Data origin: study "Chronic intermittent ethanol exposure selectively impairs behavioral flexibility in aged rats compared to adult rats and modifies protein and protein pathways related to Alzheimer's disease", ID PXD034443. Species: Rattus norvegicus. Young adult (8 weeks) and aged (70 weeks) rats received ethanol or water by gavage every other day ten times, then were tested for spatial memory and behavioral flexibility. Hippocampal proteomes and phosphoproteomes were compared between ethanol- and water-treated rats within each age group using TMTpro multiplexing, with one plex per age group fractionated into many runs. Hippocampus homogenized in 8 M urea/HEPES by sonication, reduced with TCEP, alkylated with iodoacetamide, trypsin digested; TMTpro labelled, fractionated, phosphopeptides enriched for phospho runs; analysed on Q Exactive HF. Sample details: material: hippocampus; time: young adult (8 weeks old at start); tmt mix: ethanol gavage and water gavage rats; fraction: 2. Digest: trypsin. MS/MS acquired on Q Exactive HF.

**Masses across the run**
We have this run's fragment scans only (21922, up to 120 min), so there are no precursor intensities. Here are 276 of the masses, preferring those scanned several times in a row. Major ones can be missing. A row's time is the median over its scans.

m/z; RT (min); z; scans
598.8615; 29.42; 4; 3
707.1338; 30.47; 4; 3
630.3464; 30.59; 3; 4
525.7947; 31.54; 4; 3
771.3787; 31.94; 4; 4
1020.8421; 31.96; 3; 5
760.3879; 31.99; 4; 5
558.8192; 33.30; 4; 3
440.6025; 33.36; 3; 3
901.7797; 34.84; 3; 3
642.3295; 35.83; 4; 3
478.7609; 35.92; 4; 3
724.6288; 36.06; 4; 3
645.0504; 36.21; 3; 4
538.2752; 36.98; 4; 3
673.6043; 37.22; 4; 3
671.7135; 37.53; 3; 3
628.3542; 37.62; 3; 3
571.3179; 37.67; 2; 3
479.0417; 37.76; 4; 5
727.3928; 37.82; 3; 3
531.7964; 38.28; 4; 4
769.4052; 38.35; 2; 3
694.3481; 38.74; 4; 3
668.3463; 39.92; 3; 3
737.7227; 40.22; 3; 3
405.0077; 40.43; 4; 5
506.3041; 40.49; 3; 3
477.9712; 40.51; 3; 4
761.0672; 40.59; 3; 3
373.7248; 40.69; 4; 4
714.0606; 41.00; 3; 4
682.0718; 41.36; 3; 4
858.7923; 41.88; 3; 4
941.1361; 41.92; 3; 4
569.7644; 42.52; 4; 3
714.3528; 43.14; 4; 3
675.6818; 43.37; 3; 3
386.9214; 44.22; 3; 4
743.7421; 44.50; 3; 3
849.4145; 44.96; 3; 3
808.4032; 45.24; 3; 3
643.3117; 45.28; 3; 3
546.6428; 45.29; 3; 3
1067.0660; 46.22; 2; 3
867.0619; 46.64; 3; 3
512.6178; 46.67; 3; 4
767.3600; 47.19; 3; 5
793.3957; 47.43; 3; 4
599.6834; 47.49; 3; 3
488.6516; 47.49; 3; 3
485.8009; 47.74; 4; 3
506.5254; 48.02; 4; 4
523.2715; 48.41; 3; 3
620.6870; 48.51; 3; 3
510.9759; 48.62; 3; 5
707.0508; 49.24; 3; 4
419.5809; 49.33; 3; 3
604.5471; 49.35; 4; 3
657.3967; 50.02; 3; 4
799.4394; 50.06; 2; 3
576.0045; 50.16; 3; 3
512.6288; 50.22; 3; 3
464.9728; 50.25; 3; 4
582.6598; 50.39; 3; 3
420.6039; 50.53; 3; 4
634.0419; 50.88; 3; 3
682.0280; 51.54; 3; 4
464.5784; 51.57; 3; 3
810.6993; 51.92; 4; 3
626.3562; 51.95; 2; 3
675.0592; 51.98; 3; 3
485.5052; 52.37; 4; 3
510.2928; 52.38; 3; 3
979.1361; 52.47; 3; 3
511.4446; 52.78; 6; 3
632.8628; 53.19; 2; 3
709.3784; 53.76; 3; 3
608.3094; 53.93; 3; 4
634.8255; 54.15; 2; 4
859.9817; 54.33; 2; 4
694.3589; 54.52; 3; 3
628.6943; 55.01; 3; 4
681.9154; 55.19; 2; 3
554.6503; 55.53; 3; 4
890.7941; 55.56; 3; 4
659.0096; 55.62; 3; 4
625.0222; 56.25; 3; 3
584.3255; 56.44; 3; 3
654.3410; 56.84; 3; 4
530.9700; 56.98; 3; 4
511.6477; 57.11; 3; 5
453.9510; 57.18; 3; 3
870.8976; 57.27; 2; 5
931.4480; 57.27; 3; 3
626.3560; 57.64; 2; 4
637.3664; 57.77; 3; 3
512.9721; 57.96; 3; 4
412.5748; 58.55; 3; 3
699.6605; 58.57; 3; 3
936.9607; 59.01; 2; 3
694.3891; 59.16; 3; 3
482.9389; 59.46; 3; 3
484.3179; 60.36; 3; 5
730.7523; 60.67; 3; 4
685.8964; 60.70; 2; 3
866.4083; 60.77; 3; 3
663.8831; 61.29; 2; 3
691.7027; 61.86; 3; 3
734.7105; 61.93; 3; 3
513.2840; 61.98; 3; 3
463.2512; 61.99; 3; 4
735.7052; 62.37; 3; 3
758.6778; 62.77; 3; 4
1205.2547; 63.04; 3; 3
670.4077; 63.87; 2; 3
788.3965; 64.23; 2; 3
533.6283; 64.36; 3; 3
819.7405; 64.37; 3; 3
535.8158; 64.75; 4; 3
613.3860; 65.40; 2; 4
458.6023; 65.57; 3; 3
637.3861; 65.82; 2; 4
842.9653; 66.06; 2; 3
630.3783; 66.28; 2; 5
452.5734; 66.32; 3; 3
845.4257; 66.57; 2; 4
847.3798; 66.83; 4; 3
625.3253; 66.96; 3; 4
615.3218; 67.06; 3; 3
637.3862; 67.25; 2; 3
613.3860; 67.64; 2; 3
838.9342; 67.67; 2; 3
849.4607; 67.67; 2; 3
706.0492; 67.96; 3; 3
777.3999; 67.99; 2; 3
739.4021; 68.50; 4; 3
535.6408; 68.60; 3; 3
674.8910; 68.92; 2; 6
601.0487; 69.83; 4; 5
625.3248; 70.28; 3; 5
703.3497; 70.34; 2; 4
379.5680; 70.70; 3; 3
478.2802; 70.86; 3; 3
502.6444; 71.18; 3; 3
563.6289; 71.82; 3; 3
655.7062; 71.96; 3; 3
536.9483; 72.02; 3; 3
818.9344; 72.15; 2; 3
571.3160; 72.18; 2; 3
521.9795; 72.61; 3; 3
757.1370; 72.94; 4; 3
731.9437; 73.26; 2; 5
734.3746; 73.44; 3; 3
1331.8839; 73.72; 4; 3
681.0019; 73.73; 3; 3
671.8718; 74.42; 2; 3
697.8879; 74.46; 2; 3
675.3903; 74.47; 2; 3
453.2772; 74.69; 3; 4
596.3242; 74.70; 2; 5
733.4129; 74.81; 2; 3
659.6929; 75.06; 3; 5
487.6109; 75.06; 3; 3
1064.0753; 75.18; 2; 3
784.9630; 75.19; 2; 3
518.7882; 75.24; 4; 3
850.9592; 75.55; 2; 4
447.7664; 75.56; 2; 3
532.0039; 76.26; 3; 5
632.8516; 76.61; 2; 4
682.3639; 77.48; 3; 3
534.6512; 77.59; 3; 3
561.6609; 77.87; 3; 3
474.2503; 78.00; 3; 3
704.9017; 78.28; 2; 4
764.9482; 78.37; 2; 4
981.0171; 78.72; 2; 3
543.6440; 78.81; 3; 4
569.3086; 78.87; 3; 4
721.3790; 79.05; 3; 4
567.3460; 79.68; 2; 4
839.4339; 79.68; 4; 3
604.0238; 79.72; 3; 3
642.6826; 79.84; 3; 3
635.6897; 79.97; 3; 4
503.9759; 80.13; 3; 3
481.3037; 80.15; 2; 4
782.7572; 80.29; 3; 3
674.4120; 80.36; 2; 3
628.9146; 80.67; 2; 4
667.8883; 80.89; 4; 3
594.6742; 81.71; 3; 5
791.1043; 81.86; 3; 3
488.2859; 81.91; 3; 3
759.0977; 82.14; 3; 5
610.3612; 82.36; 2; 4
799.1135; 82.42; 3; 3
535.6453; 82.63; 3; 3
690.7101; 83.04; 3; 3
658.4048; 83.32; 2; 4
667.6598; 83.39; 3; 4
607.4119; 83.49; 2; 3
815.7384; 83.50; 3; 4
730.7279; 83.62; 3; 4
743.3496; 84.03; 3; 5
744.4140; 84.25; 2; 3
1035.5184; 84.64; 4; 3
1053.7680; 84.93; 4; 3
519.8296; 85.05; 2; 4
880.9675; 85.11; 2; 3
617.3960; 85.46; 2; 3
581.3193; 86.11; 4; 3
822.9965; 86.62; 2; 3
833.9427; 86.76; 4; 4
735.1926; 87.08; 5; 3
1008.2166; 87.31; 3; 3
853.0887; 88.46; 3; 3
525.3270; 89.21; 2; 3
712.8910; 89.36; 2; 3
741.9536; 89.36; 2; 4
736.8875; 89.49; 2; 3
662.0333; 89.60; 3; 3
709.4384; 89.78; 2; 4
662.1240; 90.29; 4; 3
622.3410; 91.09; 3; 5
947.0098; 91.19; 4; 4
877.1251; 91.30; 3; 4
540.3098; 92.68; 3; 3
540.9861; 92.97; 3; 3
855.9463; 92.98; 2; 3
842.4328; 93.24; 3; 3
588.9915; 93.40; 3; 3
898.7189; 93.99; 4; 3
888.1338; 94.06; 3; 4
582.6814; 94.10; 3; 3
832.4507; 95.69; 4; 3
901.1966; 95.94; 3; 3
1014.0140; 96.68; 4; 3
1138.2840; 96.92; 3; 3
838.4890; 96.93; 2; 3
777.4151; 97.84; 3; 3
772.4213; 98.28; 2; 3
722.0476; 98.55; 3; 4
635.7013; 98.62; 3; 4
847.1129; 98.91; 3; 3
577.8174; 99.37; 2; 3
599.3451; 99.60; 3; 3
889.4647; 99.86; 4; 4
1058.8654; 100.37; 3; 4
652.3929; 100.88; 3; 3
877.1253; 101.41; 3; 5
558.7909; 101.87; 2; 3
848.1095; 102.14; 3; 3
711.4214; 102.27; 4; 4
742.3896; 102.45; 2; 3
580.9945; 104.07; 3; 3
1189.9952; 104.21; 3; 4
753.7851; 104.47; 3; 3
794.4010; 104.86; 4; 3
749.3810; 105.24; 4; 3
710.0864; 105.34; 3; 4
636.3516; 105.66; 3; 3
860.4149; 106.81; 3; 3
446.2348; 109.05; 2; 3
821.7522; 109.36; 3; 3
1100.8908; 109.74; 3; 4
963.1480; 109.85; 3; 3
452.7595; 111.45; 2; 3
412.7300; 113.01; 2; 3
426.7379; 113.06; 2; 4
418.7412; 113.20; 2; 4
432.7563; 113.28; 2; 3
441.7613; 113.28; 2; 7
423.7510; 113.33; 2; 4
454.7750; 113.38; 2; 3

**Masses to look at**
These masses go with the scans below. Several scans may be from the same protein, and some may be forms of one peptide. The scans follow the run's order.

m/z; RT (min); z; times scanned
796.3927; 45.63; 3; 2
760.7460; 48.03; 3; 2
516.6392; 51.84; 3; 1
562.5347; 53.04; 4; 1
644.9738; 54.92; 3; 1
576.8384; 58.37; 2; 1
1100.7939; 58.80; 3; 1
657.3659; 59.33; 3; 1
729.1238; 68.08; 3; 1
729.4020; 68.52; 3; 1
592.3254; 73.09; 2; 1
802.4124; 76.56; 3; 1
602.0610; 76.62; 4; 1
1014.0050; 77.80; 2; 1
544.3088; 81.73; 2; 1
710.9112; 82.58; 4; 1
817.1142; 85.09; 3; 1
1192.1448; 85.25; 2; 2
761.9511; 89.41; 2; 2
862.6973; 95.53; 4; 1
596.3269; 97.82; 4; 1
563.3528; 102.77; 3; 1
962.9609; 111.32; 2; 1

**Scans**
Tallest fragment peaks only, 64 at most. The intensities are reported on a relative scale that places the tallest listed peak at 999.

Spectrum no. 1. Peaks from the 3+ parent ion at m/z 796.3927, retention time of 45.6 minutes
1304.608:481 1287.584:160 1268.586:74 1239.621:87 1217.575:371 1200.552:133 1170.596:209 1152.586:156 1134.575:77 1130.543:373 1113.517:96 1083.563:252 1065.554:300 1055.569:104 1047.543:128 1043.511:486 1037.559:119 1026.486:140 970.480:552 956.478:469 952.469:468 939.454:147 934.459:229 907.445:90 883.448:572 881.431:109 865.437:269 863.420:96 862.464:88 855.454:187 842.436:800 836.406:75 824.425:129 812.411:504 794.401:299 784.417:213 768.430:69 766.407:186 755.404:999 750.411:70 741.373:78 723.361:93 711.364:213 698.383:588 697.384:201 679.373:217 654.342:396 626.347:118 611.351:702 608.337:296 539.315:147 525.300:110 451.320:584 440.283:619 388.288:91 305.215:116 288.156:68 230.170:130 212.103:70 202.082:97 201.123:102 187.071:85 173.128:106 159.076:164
Annotated peaks:
159.076: internal GT
173.128: internal SL-CO
201.123: internal SL
202.082: internal SN
288.156: internal SLS
305.215: tag ion
451.320: y(1)
611.351: y(2)
626.347: a(3)
654.342: b(3)
698.383: y(3)
711.364: b(4)
755.404: y(4)
784.417: a(5)
794.401: b(5)-H2O
812.411: b(5)
824.425: y(5)-H2O
842.436: y(5)
855.454: a(6)
865.437: b(6)-H2O
883.448: b(6)
939.454: y(6)-NH3
952.469: b(7)-H2O
956.478: y(6)
970.480: b(7)
1026.486: y(7)-NH3
1043.511: y(7)
1055.569: a(8)
1065.554: b(8)-H2O
1083.563: b(8)
1113.517: y(8)-NH3
1130.543: y(8)
1152.586: b(9)-H2O
1170.596: b(9)
1200.552: y(9)-NH3
1217.575: y(9)
1239.621: b(10)-H2O
1287.584: y(10)-NH3
1304.608: y(10)
Rank 1: (tmtpro)-DAYGTASLSSSSNSGSC(cam)K(tmtpro)
ID confidence: firm, 99%

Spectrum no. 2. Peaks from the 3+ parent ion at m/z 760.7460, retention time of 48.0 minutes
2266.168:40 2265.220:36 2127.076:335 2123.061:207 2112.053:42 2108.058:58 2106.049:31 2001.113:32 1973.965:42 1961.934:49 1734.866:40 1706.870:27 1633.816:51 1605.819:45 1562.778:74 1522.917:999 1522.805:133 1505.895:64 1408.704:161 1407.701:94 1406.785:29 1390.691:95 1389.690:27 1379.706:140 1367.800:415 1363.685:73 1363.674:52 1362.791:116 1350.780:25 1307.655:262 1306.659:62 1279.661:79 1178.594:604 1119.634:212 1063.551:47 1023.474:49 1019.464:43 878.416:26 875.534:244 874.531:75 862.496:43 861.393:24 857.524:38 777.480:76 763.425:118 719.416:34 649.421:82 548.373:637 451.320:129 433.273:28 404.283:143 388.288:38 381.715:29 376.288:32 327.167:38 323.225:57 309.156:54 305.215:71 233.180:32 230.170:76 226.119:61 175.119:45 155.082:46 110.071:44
Annotated peaks:
305.215: tag ion
381.715: b(3)²⁺
451.320: y(1)
548.373: y(2)
649.421: y(3)
777.480: y(5)
874.531: y(6)
Rank 1: (tmtpro)-RWDQTADQTPGATPK(tmtpro)
ID confidence: firm, 99%

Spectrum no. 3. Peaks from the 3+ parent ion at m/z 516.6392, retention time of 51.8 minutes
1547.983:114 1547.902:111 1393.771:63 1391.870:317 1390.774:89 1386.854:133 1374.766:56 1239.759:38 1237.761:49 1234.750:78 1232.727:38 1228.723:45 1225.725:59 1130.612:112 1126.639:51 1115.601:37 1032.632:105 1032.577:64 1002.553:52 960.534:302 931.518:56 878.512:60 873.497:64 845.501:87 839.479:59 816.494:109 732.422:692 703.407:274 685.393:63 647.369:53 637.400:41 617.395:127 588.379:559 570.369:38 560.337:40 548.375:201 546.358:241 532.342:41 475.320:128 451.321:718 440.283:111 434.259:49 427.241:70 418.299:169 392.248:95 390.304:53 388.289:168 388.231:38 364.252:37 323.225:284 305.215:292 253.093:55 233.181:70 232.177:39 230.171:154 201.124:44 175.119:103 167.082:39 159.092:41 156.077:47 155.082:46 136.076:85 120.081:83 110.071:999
Annotated peaks:
110.071: H immonium
253.093: internal DH
305.215: tag ion
390.304: a(1)
418.299: b(1)
451.321: y(1)
475.320: b(2)
546.358: b(3)
570.369: y(2)-H2O
588.379: y(2)
617.395: b(4)
685.393: y(3)-H2O
703.407: y(3)
732.422: b(5)
816.494: y(4)
845.501: b(6)
931.518: y(5)
960.534: b(7)
1002.553: y(6)
1130.612: y(8)
1547.902: prec
Rank 1: (tmtpro)-LGAADIDHK(tmtpro)
ID confidence: firm, 99%

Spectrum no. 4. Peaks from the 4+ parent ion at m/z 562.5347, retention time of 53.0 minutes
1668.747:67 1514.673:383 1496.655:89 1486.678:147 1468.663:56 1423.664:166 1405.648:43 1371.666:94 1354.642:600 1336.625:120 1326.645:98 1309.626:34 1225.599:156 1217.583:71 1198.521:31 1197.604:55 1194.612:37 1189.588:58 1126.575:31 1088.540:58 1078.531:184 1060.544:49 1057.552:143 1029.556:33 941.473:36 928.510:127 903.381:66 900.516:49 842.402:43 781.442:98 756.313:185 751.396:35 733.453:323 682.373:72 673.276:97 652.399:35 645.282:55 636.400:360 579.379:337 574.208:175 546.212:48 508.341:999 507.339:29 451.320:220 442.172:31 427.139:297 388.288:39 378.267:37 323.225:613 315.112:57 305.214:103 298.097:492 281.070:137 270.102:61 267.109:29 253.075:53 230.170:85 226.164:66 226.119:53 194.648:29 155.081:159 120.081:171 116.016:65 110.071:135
Annotated peaks:
110.071: H immonium
120.081: F immonium
155.081: internal PG
226.119: internal PGA
226.164: y(1)²⁺
267.109: internal HE
305.214: tag ion
315.112: internal C(cam)PG
451.320: y(1)
508.341: y(2)
579.379: y(3)
636.400: y(4)
733.453: y(5)
1078.531: b(6)
1197.604: a(7)
1225.599: b(7)
1326.645: a(8)
1336.625: b(8)-H2O
1354.642: b(8)
1486.678: a(9)
1496.655: b(9)-H2O
1514.673: b(9)
1668.747: b(11)
Rank 1: (tmtpro)-C(cam)HEFVTFEC(cam)PGAGK(tmtpro)
ID confidence: firm, 99%

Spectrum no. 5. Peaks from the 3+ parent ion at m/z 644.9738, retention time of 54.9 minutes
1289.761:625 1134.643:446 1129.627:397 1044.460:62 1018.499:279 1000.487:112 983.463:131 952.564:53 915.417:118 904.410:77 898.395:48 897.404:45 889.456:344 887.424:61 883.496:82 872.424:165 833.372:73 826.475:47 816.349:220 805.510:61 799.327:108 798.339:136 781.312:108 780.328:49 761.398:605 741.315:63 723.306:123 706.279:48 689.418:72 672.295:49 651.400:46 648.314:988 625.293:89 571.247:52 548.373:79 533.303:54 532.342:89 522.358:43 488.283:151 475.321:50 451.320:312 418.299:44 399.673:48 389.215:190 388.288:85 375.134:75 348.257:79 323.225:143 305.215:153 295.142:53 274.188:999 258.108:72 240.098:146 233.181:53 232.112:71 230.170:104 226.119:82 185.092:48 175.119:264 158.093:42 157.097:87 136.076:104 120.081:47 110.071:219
Annotated peaks:
157.097: a(2)
158.093: y(1)-NH3
175.119: y(1)
185.092: b(2)
226.119: internal PQ
240.098: internal EQ-H2O
258.108: internal EQ
274.188: y(2)
295.142: b(3)-H2O
375.134: internal C(cam)VD
389.215: y(3)
488.283: y(4)
571.247: b(6)
648.314: y(5)
672.295: b(7)
741.315: b(8)-H2O
761.398: y(6)
798.339: b(9)-H2O
799.327: b(9)-NH3
816.349: b(9)
872.424: y(7)-NH3
887.424: a(10)
889.456: y(7)
897.404: b(10)-H2O
898.395: b(10)-NH3
915.417: b(10)
1000.487: y(8)-H2O
1018.499: y(8)
1044.460: b(11)
Rank 1: SPQSNGTSGVEQIC(cam)VDVR
ID confidence: firm, 99%

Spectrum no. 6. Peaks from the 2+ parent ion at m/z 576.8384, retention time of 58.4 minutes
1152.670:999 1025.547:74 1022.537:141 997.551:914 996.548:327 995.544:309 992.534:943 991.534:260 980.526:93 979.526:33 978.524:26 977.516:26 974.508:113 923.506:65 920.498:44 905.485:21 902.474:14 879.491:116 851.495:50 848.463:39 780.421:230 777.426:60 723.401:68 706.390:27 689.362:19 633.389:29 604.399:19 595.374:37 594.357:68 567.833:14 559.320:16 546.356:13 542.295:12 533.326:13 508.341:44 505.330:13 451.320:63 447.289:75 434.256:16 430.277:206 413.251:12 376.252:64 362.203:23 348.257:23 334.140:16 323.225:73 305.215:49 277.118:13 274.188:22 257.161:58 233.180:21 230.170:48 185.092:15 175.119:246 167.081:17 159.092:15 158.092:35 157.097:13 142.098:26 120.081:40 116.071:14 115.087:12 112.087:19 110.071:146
Annotated peaks:
112.087: R-NH3 immonium
120.081: F immonium
158.092: y(1)-NH3
175.119: y(1)
257.161: y(2)-NH3
274.188: y(2)
305.215: tag ion
334.140: internal FEG
348.257: a(1)
376.252: b(1)
413.251: y(4)-NH3
430.277: y(4)
447.289: b(2)
542.295: y(5)-NH3
559.320: y(5)
567.833: prec-H2O²⁺
594.357: b(3)
689.362: y(6)-NH3
706.390: y(6)
723.401: b(4)
777.426: y(7)
780.421: b(5)
851.495: a(6)
879.491: b(6)
1152.670: prec
Rank 1: (tmtpro)-AAFEGVVR
ID confidence: firm, 99%

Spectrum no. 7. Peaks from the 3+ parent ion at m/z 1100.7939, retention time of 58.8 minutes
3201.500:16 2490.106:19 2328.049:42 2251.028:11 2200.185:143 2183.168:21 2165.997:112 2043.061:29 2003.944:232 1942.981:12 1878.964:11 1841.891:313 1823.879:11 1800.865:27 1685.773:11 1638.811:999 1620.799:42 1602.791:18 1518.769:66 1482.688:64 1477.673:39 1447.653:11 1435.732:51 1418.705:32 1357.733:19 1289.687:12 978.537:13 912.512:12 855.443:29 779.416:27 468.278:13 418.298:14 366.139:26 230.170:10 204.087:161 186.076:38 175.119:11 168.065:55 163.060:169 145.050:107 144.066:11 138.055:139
Annotated peaks:
138.055: ox HexNAc fragment
144.066: ox HexNAc fragment
168.065: ox HexNAc-2H2O
175.119: y(1)
186.076: ox HexNAc-H2O
204.087: ox HexNAc
366.139: ox HexHexNAc
468.278: b(1)
1435.732: Y0
1638.811: Y1
1841.891: Y2
2003.944: Y3
2165.997: Y4
2328.049: Y5
Rank 1: (tmtpro)-YSGVN(HexNAc2Hex9)MTGFR
ID confidence: good, 90%

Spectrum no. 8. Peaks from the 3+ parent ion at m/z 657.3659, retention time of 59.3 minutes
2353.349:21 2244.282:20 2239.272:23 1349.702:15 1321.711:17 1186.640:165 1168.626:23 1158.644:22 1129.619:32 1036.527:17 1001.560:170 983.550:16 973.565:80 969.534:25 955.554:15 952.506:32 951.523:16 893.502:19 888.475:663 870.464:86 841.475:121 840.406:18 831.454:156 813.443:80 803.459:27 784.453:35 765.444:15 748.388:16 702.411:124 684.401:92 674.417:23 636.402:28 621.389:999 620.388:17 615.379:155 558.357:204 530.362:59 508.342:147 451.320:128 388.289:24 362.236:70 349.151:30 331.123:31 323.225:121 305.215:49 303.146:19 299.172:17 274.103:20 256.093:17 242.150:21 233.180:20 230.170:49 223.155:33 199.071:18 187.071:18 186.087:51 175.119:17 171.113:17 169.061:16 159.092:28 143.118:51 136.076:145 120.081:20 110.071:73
Annotated peaks:
136.076: Y immonium
143.118: internal GI-CO
169.061: internal EG-H2O
171.113: internal GI
186.087: internal QG
187.071: internal EG
242.150: internal IQ
256.093: internal GSE-H2O
274.103: internal GSE
299.172: internal GIQ
305.215: tag ion
331.123: internal GSEG
349.151: internal QGY
362.236: b(1)
451.320: y(1)
508.342: y(2)
530.362: a(3)
558.357: b(3)
615.379: b(4)
621.389: y(3)
674.417: a(5)
684.401: b(5)-H2O
702.411: b(5)
784.453: y(4)
803.459: a(6)
813.443: b(6)-H2O
831.454: b(6)
841.475: y(5)
870.464: b(7)-H2O
888.475: b(7)
952.506: y(6)-NH3
969.534: y(6)
973.565: a(8)
983.550: b(8)-H2O
1001.560: b(8)
1129.619: b(9)
1158.644: a(10)
1168.626: b(10)-H2O
1186.640: b(10)
1321.711: a(11)
1349.702: b(11)
Rank 1: (tmtpro)-GPVGSEGIQGYP(ox)GK(tmtpro)
ID confidence: good, 90%

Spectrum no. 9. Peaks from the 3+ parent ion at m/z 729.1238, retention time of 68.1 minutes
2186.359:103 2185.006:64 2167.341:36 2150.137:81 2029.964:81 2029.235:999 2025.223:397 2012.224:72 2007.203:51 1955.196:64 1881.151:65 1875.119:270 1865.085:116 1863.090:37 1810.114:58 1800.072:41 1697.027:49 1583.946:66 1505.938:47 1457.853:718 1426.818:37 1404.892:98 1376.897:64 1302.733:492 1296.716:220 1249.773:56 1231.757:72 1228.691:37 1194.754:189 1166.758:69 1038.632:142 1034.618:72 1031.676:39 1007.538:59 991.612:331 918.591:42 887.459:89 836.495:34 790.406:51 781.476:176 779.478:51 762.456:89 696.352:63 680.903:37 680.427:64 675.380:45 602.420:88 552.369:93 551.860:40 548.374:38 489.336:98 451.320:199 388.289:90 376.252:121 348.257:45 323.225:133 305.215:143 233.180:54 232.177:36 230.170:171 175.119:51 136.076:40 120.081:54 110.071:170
Annotated peaks:
305.215: tag ion
348.257: a(1)
376.252: b(1)
451.320: y(1)
489.336: b(2)
552.369: y(2)
602.420: b(3)
680.427: y(3)
762.456: b(4)
781.476: y(4)
991.612: y(6)
1166.758: a(5)
1194.754: b(5)
1376.897: a(7)
1404.892: b(7)
1505.938: b(8)
1583.946: y(8)
1697.027: y(9)
1810.114: y(10)
Rank 1: (tmtpro)-ALLC(cam)K(tmtpro)PITQTK(tmtpro)
ID confidence: firm, 99%

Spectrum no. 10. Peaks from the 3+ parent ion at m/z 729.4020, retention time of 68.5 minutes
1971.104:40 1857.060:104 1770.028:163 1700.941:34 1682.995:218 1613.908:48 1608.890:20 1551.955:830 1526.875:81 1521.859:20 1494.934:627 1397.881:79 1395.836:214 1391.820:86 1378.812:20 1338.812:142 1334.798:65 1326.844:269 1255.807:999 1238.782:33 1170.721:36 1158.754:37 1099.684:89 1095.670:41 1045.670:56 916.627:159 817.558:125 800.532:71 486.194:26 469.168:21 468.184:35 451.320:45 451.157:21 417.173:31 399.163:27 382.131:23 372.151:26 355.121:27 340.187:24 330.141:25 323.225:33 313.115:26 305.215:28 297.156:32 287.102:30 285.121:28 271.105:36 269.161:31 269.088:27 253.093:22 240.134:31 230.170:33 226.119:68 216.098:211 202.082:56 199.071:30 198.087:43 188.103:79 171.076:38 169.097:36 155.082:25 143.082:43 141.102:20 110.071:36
Annotated peaks:
141.102: internal PA-CO
143.082: internal AA
155.082: internal GP
169.097: internal PA
188.103: a(2)
198.087: b(2)-H2O
199.071: b(2)-NH3
202.082: internal NS
216.098: b(2)
226.119: internal GPA
240.134: internal PAA
297.156: internal GPAA
305.215: tag ion
313.115: b(3)-NH3
330.141: b(3)
340.187: internal PLE
399.163: b(4)-H2O
417.173: b(4)
451.320: y(1)
486.194: b(5)-H2O
800.532: y(4)-NH3
817.558: y(4)
916.627: y(5)
1045.670: y(6)
1158.754: y(7)
1238.782: y(8)-NH3
1255.807: y(8)
1326.844: y(9)
1397.881: y(10)
1494.934: y(11)
1551.955: y(12)
1682.995: y(13)
1770.028: y(14)
1857.060: y(15)
1971.104: y(16)
Rank 1: NTNSSMGPAAPLEVPLRK(tmtpro)
ID confidence: firm, 99%

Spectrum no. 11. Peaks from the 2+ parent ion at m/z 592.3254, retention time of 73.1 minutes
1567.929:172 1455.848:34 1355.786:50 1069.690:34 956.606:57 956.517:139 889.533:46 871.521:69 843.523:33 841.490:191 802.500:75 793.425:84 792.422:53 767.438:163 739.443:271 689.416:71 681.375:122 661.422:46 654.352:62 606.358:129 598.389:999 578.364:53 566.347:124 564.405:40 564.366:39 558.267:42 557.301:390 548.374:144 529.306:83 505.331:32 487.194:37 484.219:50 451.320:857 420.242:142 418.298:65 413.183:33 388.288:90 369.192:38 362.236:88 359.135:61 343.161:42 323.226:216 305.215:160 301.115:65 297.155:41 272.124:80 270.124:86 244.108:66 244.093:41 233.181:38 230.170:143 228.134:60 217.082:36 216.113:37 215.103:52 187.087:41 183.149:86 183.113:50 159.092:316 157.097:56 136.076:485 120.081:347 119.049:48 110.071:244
Annotated peaks:
120.081: F immonium
159.092: W immonium
228.134: b(3)
272.124: internal GVD
305.215: tag ion
343.161: b(4)
359.135: internal DGW
451.320: y(1)
598.389: y(2)
767.438: y(3)-NH3
841.490: y(4)
956.517: y(5)
Rank 1: AGVDGWFK(tmtpro)
ID confidence: good, 95%

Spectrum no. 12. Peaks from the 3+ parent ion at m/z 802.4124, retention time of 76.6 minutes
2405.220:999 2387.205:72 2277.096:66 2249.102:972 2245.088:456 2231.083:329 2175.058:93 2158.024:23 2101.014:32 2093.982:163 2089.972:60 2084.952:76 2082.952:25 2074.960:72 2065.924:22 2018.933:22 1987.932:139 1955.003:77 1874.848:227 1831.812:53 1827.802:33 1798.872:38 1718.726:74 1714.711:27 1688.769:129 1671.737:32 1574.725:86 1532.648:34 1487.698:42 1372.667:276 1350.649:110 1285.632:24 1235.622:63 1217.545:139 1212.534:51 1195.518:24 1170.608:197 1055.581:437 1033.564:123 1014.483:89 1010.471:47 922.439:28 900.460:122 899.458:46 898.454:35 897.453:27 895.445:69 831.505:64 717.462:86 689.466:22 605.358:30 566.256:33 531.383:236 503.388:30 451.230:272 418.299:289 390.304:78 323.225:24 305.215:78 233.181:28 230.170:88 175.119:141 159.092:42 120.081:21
Annotated peaks:
120.081: F immonium
159.092: W immonium
175.119: y(1)
305.215: tag ion
390.304: a(1)
418.299: b(1)
451.230: y(3)
503.388: a(2)
531.383: b(2)
566.256: y(4)
605.358: internal DGK(tmtpro)
689.466: a(3)
717.462: b(3)
831.505: b(4)
1033.564: b(6)
1055.581: y(6)
1170.608: y(7)
1235.622: b(8)
1285.632: y(8)
1350.649: b(9)
1372.667: y(9)
1487.698: y(10)
1574.725: y(11)
1671.737: y(12)-NH3
1688.769: y(12)
1874.848: y(13)
1955.003: b(12)
1987.932: y(14)
2405.220: prec
Rank 1: (tmtpro)-LIWNSDSDDGK(tmtpro)DFER
ID confidence: firm, 99%

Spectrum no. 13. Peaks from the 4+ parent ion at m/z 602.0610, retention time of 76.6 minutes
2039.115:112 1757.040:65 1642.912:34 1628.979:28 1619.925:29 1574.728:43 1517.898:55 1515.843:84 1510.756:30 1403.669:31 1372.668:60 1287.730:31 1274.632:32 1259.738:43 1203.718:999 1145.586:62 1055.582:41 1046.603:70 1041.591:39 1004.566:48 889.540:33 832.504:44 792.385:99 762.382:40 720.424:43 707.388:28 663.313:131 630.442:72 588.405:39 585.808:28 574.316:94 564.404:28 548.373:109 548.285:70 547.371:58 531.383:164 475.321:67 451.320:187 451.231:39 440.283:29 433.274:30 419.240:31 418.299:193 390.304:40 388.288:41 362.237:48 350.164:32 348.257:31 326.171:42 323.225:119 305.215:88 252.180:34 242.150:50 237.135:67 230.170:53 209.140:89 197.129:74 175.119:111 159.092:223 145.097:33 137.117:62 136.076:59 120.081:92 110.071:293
Same neutral mass as scan 12, at another charge and at about the same time. Recurring here: scan 12's b(1), b(2), y(1), y(3), y(6), y(9) and y(11).
Annotated peaks:
120.081: F immonium
159.092: W immonium
175.119: y(1)
305.215: tag ion
390.304: a(1)
418.299: b(1)
451.231: y(3)
531.383: b(2)
585.808: y(7)²⁺
663.313: y(14)³⁺
1055.582: y(6)
1372.668: y(9)
1574.728: y(11)
Rank 1: (tmtpro)-LIWNSDSDDGK(tmtpro)DFER
ID confidence: firm, 99%

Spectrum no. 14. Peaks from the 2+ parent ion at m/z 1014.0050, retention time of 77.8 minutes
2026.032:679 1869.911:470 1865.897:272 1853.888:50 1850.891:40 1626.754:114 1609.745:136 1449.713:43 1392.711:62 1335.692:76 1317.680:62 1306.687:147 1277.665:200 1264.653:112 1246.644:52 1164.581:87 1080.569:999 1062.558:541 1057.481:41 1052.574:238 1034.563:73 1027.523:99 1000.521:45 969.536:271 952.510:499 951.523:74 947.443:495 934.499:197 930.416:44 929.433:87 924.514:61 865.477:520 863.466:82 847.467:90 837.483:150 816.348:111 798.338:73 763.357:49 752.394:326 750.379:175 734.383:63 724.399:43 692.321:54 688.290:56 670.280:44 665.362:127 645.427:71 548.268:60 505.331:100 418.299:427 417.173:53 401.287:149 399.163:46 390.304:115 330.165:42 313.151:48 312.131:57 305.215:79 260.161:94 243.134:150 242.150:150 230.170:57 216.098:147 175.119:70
Annotated peaks:
216.098: internal SQ
242.150: y(2)-H2O
243.134: y(2)-NH3
260.161: y(2)
305.215: tag ion
313.151: internal SQP
330.165: y(3)-NH3
390.304: a(1)
418.299: b(1)
505.331: b(2)
548.268: y(6)
665.362: b(3)
692.321: y(8)
724.399: a(4)
734.383: b(4)-H2O
752.394: b(4)
763.357: y(9)
837.483: a(5)
847.467: b(5)-H2O
865.477: b(5)
924.514: a(6)
929.433: y(11)-H2O
930.416: y(11)-NH3
934.499: b(6)-H2O
947.443: y(11)
952.510: b(6)
1052.574: a(7)
1062.558: b(7)-H2O
1080.569: b(7)
1246.644: b(9)-H2O
1264.653: b(9)
1317.680: b(10)-H2O
1335.692: b(10)
1392.711: b(11)
Rank 1: (tmtpro)-ISC(cam)SLSQPSAGSSGGSQL
ID confidence: firm, 99%

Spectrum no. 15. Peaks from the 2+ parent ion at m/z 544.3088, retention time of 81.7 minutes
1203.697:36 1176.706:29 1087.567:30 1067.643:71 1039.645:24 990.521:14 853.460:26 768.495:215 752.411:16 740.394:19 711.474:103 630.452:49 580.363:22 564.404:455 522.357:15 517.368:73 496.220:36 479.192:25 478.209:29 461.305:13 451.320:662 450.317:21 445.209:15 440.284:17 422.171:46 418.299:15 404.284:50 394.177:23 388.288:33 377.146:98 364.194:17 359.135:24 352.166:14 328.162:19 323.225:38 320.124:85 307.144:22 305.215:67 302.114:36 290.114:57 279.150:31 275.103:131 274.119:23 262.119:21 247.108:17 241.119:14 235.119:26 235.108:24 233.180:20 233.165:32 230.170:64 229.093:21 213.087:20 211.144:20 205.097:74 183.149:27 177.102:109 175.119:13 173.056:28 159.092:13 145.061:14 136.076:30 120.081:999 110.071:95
Annotated peaks:
120.081: F immonium
145.061: a(2)
173.056: b(2)
177.102: internal GF-CO
205.097: internal GF
262.119: internal GFG
302.114: b(3)-H2O
305.215: tag ion
320.124: b(3)
352.166: internal FGF
359.135: b(4)-H2O
377.146: b(4)
451.320: y(1)
564.404: y(2)
711.474: y(3)
768.495: y(4)
Rank 1: DGFGFIK(tmtpro)
ID confidence: good, 95%

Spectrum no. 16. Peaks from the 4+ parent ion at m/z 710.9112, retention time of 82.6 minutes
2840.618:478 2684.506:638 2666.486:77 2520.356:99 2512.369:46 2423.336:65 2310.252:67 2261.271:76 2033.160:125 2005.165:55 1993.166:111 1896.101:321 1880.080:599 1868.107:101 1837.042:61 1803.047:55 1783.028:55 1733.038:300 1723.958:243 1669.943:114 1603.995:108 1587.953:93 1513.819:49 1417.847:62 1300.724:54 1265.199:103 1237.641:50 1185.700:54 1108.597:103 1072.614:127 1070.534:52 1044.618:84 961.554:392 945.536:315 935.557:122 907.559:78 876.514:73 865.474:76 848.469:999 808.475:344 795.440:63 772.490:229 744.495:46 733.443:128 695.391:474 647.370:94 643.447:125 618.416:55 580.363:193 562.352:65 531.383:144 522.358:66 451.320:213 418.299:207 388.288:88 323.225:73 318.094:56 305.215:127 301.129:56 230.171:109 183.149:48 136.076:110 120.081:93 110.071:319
Annotated peaks:
110.071: H immonium
136.076: Y immonium
301.129: internal YH
305.215: tag ion
318.094: internal SDD
418.299: b(1)
451.320: y(1)
531.383: b(2)
562.352: y(2)-H2O
580.363: y(2)
618.416: b(3)
643.447: internal PIK(tmtpro)
695.391: y(3)
733.443: b(4)
772.490: internal PIK(tmtpro)E
808.475: y(4)
848.469: b(5)
935.557: internal PIK(tmtpro)EY
945.536: y(5)
961.554: b(6)
1072.614: internal PIK(tmtpro)EYH
1108.597: y(6)
1237.641: y(7)
1603.995: b(9)
1669.943: y(8)
1733.038: b(10)
1783.028: y(9)
1868.107: a(11)
1880.080: y(10)
1896.101: b(11)
1993.166: y(11)
2005.165: a(12)
2033.160: b(12)
2261.271: b(14)
2310.252: y(14)
2423.336: y(15)
2840.618: prec
Rank 1: (tmtpro)-ILSDDIPIK(tmtpro)EYHIDEK(tmtpro)
ID confidence: firm, 99%

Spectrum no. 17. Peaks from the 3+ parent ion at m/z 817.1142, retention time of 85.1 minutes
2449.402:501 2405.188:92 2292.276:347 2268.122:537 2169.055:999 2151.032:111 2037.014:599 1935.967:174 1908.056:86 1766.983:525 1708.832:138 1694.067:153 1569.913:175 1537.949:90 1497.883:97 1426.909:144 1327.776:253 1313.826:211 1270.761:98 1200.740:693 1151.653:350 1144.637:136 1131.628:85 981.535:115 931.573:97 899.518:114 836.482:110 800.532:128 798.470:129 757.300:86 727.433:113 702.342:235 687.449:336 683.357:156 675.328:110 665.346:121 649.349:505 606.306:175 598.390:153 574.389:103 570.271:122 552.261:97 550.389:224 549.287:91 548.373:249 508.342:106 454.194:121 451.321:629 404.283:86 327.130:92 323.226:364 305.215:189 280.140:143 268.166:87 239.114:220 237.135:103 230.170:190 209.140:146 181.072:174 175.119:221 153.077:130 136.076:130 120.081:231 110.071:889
Annotated peaks:
110.071: H immonium
239.114: b(2)
268.166: internal IPG
305.215: tag ion
327.130: internal PGDG
451.321: y(1)
550.389: y(2)
552.261: b(5)-H2O
570.271: b(5)
665.346: b(6)-H2O
683.357: b(6)
687.449: y(3)
800.532: y(4)
931.573: y(5)
1270.761: y(8)
1327.776: y(9)
1497.883: y(11)
1766.983: y(14)
Rank 1: HTVTMIPGDGIGPELMLHVK(tmtpro)
ID confidence: firm, 99%

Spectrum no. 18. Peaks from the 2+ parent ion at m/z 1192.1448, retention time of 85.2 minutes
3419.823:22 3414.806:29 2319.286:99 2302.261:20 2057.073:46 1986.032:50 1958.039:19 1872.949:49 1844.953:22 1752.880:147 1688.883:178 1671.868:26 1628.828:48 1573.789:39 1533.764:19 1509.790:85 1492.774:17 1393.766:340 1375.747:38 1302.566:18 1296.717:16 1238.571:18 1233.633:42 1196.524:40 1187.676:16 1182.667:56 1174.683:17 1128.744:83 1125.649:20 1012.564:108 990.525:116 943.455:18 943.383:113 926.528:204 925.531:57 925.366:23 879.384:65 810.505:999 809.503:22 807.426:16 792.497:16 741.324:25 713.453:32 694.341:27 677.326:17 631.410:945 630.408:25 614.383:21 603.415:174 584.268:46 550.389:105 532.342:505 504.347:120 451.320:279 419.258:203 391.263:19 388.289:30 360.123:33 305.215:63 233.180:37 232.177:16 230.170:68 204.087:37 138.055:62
Annotated peaks:
305.215: tag ion
360.123: internal PM(ox)D
391.263: a(1)
419.258: b(1)
451.320: y(1)
504.347: a(2)
532.342: b(2)
550.389: y(2)
584.268: internal PNGLSD
603.415: a(3)
614.383: b(3)-NH3
631.410: b(3)
713.453: y(3)
792.497: y(4)-H2O
810.505: y(4)
925.531: y(5)
926.528: b(6)-CH4SO
990.525: b(6)
1012.564: y(6)
1125.649: y(7)
1182.667: y(8)
1296.717: y(9)
1375.747: y(10)-H2O
1393.766: y(10)
1509.790: b(12)-CH4SO
1573.789: b(12)
1688.883: y(13)-CH4SO
1752.880: y(13)
Rank 1: (tmtpro)-NLVPM(ox)DPNGLSDPYVK(tmtpro)
ID confidence: firm, 99%

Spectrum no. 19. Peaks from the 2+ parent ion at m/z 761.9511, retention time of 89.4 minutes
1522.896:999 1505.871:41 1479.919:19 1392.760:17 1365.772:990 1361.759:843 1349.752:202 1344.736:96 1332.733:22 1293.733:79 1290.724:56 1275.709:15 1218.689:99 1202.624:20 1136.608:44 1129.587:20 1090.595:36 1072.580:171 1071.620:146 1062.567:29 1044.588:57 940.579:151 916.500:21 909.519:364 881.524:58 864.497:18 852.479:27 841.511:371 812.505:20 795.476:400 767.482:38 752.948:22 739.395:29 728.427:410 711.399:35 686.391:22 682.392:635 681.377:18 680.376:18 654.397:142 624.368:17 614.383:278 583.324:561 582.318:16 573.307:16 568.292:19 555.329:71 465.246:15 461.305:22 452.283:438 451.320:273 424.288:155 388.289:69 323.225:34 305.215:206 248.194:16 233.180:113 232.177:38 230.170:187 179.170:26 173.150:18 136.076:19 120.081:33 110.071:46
Annotated peaks:
120.081: F immonium
136.076: Y immonium
305.215: tag ion
424.288: a(1)
451.320: y(1)
452.283: b(1)
555.329: a(2)
583.324: b(2)
614.383: y(2)
654.397: a(3)
682.392: b(3)
711.399: y(3)-NH3
728.427: y(3)
752.948: prec-H2O²⁺
767.482: a(4)
795.476: b(4)
841.511: y(4)
881.524: a(5)
909.519: b(5)
940.579: y(5)
1044.588: a(6)
1071.620: y(6)
1072.580: b(6)
1522.896: prec
Rank 1: (tmtpro)-FMVLNYK(tmtpro)
ID confidence: firm, 99%

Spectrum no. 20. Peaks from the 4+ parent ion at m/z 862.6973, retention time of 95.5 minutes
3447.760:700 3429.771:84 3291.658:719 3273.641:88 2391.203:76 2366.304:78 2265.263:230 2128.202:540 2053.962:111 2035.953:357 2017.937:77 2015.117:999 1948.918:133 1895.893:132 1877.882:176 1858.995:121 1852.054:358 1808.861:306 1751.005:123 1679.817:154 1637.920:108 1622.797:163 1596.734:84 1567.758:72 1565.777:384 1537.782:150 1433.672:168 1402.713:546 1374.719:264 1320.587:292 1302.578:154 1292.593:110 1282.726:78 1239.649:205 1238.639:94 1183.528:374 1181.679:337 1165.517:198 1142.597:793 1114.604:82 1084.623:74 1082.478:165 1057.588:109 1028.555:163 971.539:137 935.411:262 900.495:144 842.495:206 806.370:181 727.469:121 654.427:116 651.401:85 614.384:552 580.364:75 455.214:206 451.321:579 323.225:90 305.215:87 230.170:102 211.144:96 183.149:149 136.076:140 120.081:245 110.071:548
Annotated peaks: -
Rank 1: not identified

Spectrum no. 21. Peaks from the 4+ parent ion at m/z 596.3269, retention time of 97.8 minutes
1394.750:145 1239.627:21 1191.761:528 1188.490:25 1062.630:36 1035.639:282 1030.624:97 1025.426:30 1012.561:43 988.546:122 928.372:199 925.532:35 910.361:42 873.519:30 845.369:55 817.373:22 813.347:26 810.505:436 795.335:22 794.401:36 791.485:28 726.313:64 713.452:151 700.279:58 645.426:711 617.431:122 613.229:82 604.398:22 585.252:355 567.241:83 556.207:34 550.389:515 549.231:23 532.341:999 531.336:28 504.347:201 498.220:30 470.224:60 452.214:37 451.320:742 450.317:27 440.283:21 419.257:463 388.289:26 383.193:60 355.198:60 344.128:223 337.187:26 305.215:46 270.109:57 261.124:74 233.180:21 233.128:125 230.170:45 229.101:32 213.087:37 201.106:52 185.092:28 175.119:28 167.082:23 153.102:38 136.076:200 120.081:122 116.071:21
Annotated peaks:
136.076: Y immonium
185.092: internal DP-CO
201.106: internal PM-CO
213.087: internal DP
229.101: internal PM
233.128: internal PY-CO
261.124: internal PY
270.109: internal PN(deam)G
305.215: tag ion
344.128: internal PMD
383.193: internal PN(deam)GL
419.257: b(1)
451.320: y(1)
470.224: internal PN(deam)GLS
504.347: a(2)
532.341: b(2)
550.389: y(2)
556.207: internal PMDPN(deam)
585.252: internal PN(deam)GLSD
613.229: internal PMDPN(deam)G
617.431: a(3)
645.426: b(3)
713.452: y(3)
810.505: y(4)
873.519: b(5)
925.532: y(5)
988.546: b(6)
1012.561: y(6)
1239.627: b(9)-H2O
1394.750: y(10)
Rank 1: (tmtpro)-NLIPMDPN(deam)GLSDPYVK(tmtpro)
ID confidence: good, 95%

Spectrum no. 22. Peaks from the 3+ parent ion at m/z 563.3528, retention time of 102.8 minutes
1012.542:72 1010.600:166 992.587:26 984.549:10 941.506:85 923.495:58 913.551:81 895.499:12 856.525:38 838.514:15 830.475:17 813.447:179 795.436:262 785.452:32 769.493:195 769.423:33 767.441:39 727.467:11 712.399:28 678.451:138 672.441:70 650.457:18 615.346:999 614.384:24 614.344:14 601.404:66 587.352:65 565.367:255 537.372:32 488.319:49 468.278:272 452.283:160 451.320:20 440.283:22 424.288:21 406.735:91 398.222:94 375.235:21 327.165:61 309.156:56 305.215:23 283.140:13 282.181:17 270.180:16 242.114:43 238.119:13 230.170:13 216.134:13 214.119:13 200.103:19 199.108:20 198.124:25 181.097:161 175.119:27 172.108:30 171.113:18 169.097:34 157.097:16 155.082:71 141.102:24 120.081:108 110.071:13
Annotated peaks:
120.081: F immonium
175.119: y(1)
242.114: internal PGS
282.181: internal PAI
305.215: tag ion
375.235: y(3)
424.288: a(1)
452.283: b(1)
488.319: y(4)
537.372: a(2)
565.367: b(2)
601.404: y(5)
650.457: a(3)
672.441: y(6)
678.451: b(3)
769.493: y(7)
838.514: y(8)-H2O
856.525: y(8)
913.551: y(9)
992.587: y(10)-H2O
1010.600: y(10)
Rank 1: (tmtpro)-FIIPGSPAIISIR
ID confidence: firm, 99%

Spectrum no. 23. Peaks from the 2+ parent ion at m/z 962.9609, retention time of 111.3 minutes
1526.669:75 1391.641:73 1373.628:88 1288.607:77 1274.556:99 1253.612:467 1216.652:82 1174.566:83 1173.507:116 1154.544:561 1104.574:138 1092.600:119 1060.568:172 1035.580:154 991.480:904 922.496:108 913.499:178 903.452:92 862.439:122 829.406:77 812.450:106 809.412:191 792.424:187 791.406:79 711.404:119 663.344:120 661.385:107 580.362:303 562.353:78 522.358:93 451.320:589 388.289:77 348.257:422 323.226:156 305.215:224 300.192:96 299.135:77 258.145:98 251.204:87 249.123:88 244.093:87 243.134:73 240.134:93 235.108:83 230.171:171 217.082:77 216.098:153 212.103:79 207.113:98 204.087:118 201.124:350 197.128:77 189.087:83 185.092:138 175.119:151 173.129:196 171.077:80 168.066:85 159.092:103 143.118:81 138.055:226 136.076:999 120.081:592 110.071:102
Annotated peaks: -
Rank 1: no peptide assigned

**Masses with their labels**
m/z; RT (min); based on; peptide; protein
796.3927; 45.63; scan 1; (tmtpro)-DAYGTASLSSSSNSGSC(cam)K(tmtpro); Snph
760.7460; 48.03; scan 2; (tmtpro)-RWDQTADQTPGATPK(tmtpro); Sf3b1
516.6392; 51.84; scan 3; (tmtpro)-LGAADIDHK(tmtpro); Sf3b1
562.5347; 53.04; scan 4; (tmtpro)-C(cam)HEFVTFEC(cam)PGAGK(tmtpro); Prkcg
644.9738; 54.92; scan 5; SPQSNGTSGVEQIC(cam)VDVR; Gpm6b
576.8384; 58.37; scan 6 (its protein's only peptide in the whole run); (tmtpro)-AAFEGVVR; Grm2 (rests on one peptide)
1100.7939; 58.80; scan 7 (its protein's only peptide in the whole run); (tmtpro)-YSGVN(HexNAc2Hex9)MTGFR; Grik1 (or a close relative) (rests on one peptide)
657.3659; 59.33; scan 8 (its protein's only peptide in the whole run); (tmtpro)-GPVGSEGIQGYP(ox)GK(tmtpro); Col4a6 (rests on one peptide)
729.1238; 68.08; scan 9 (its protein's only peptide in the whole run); (tmtpro)-ALLC(cam)K(tmtpro)PITQTK(tmtpro); Zmym4 (rests on one peptide)
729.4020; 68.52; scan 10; NTNSSMGPAAPLEVPLRK(tmtpro); Tdrkh
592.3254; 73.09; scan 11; AGVDGWFK(tmtpro); Prkcb
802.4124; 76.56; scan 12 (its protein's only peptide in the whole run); (tmtpro)-LIWNSDSDDGK(tmtpro)DFER; Gfm2 (rests on one peptide)
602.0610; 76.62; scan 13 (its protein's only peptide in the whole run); (tmtpro)-LIWNSDSDDGK(tmtpro)DFER; Gfm2 (rests on one peptide)
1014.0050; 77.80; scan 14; (tmtpro)-ISC(cam)SLSQPSAGSSGGSQL; Snph
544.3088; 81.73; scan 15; DGFGFIK(tmtpro); Csde1
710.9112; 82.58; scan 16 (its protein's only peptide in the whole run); (tmtpro)-ILSDDIPIK(tmtpro)EYHIDEK(tmtpro); Rad23a (rests on one peptide)
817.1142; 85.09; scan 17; HTVTMIPGDGIGPELMLHVK(tmtpro); Idh3g
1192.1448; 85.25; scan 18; (tmtpro)-NLVPM(ox)DPNGLSDPYVK(tmtpro); Prkcb
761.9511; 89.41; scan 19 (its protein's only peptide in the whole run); (tmtpro)-FMVLNYK(tmtpro); Ptgr2 (rests on one peptide)
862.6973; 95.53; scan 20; unassigned; -
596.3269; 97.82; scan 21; (tmtpro)-NLIPMDPN(deam)GLSDPYVK(tmtpro); Prkcg (or a close relative)
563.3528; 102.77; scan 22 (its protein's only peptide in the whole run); (tmtpro)-FIIPGSPAIISIR; Pcdha4 (rests on one peptide)
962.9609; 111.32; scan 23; unassigned; -

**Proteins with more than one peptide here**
- Scans 1 and 14: 2 peptides of Syntaphilin (Snph, B5DF41). These scans cover residues 27-44 and 487-504 of its 504 residues.
- Scans 2 and 3: 2 peptides of Splicing factor 3B subunit 1 (Sf3b1, G3V7T6). These scans cover residues 199-213 and 879-887 of its 1304 residues.
- Scans 4 and 21: 2 peptides of Protein kinase C gamma type (Prkcg, P63319). These scans cover residues 77-90 and 182-197 of its 697 residues. 1 of the peptides could also come from a close relative.
- Scans 11 and 18: 2 peptides of Protein kinase C beta type (Prkcb, P68403). These scans cover residues 182-197 and 269-276 of its 671 residues.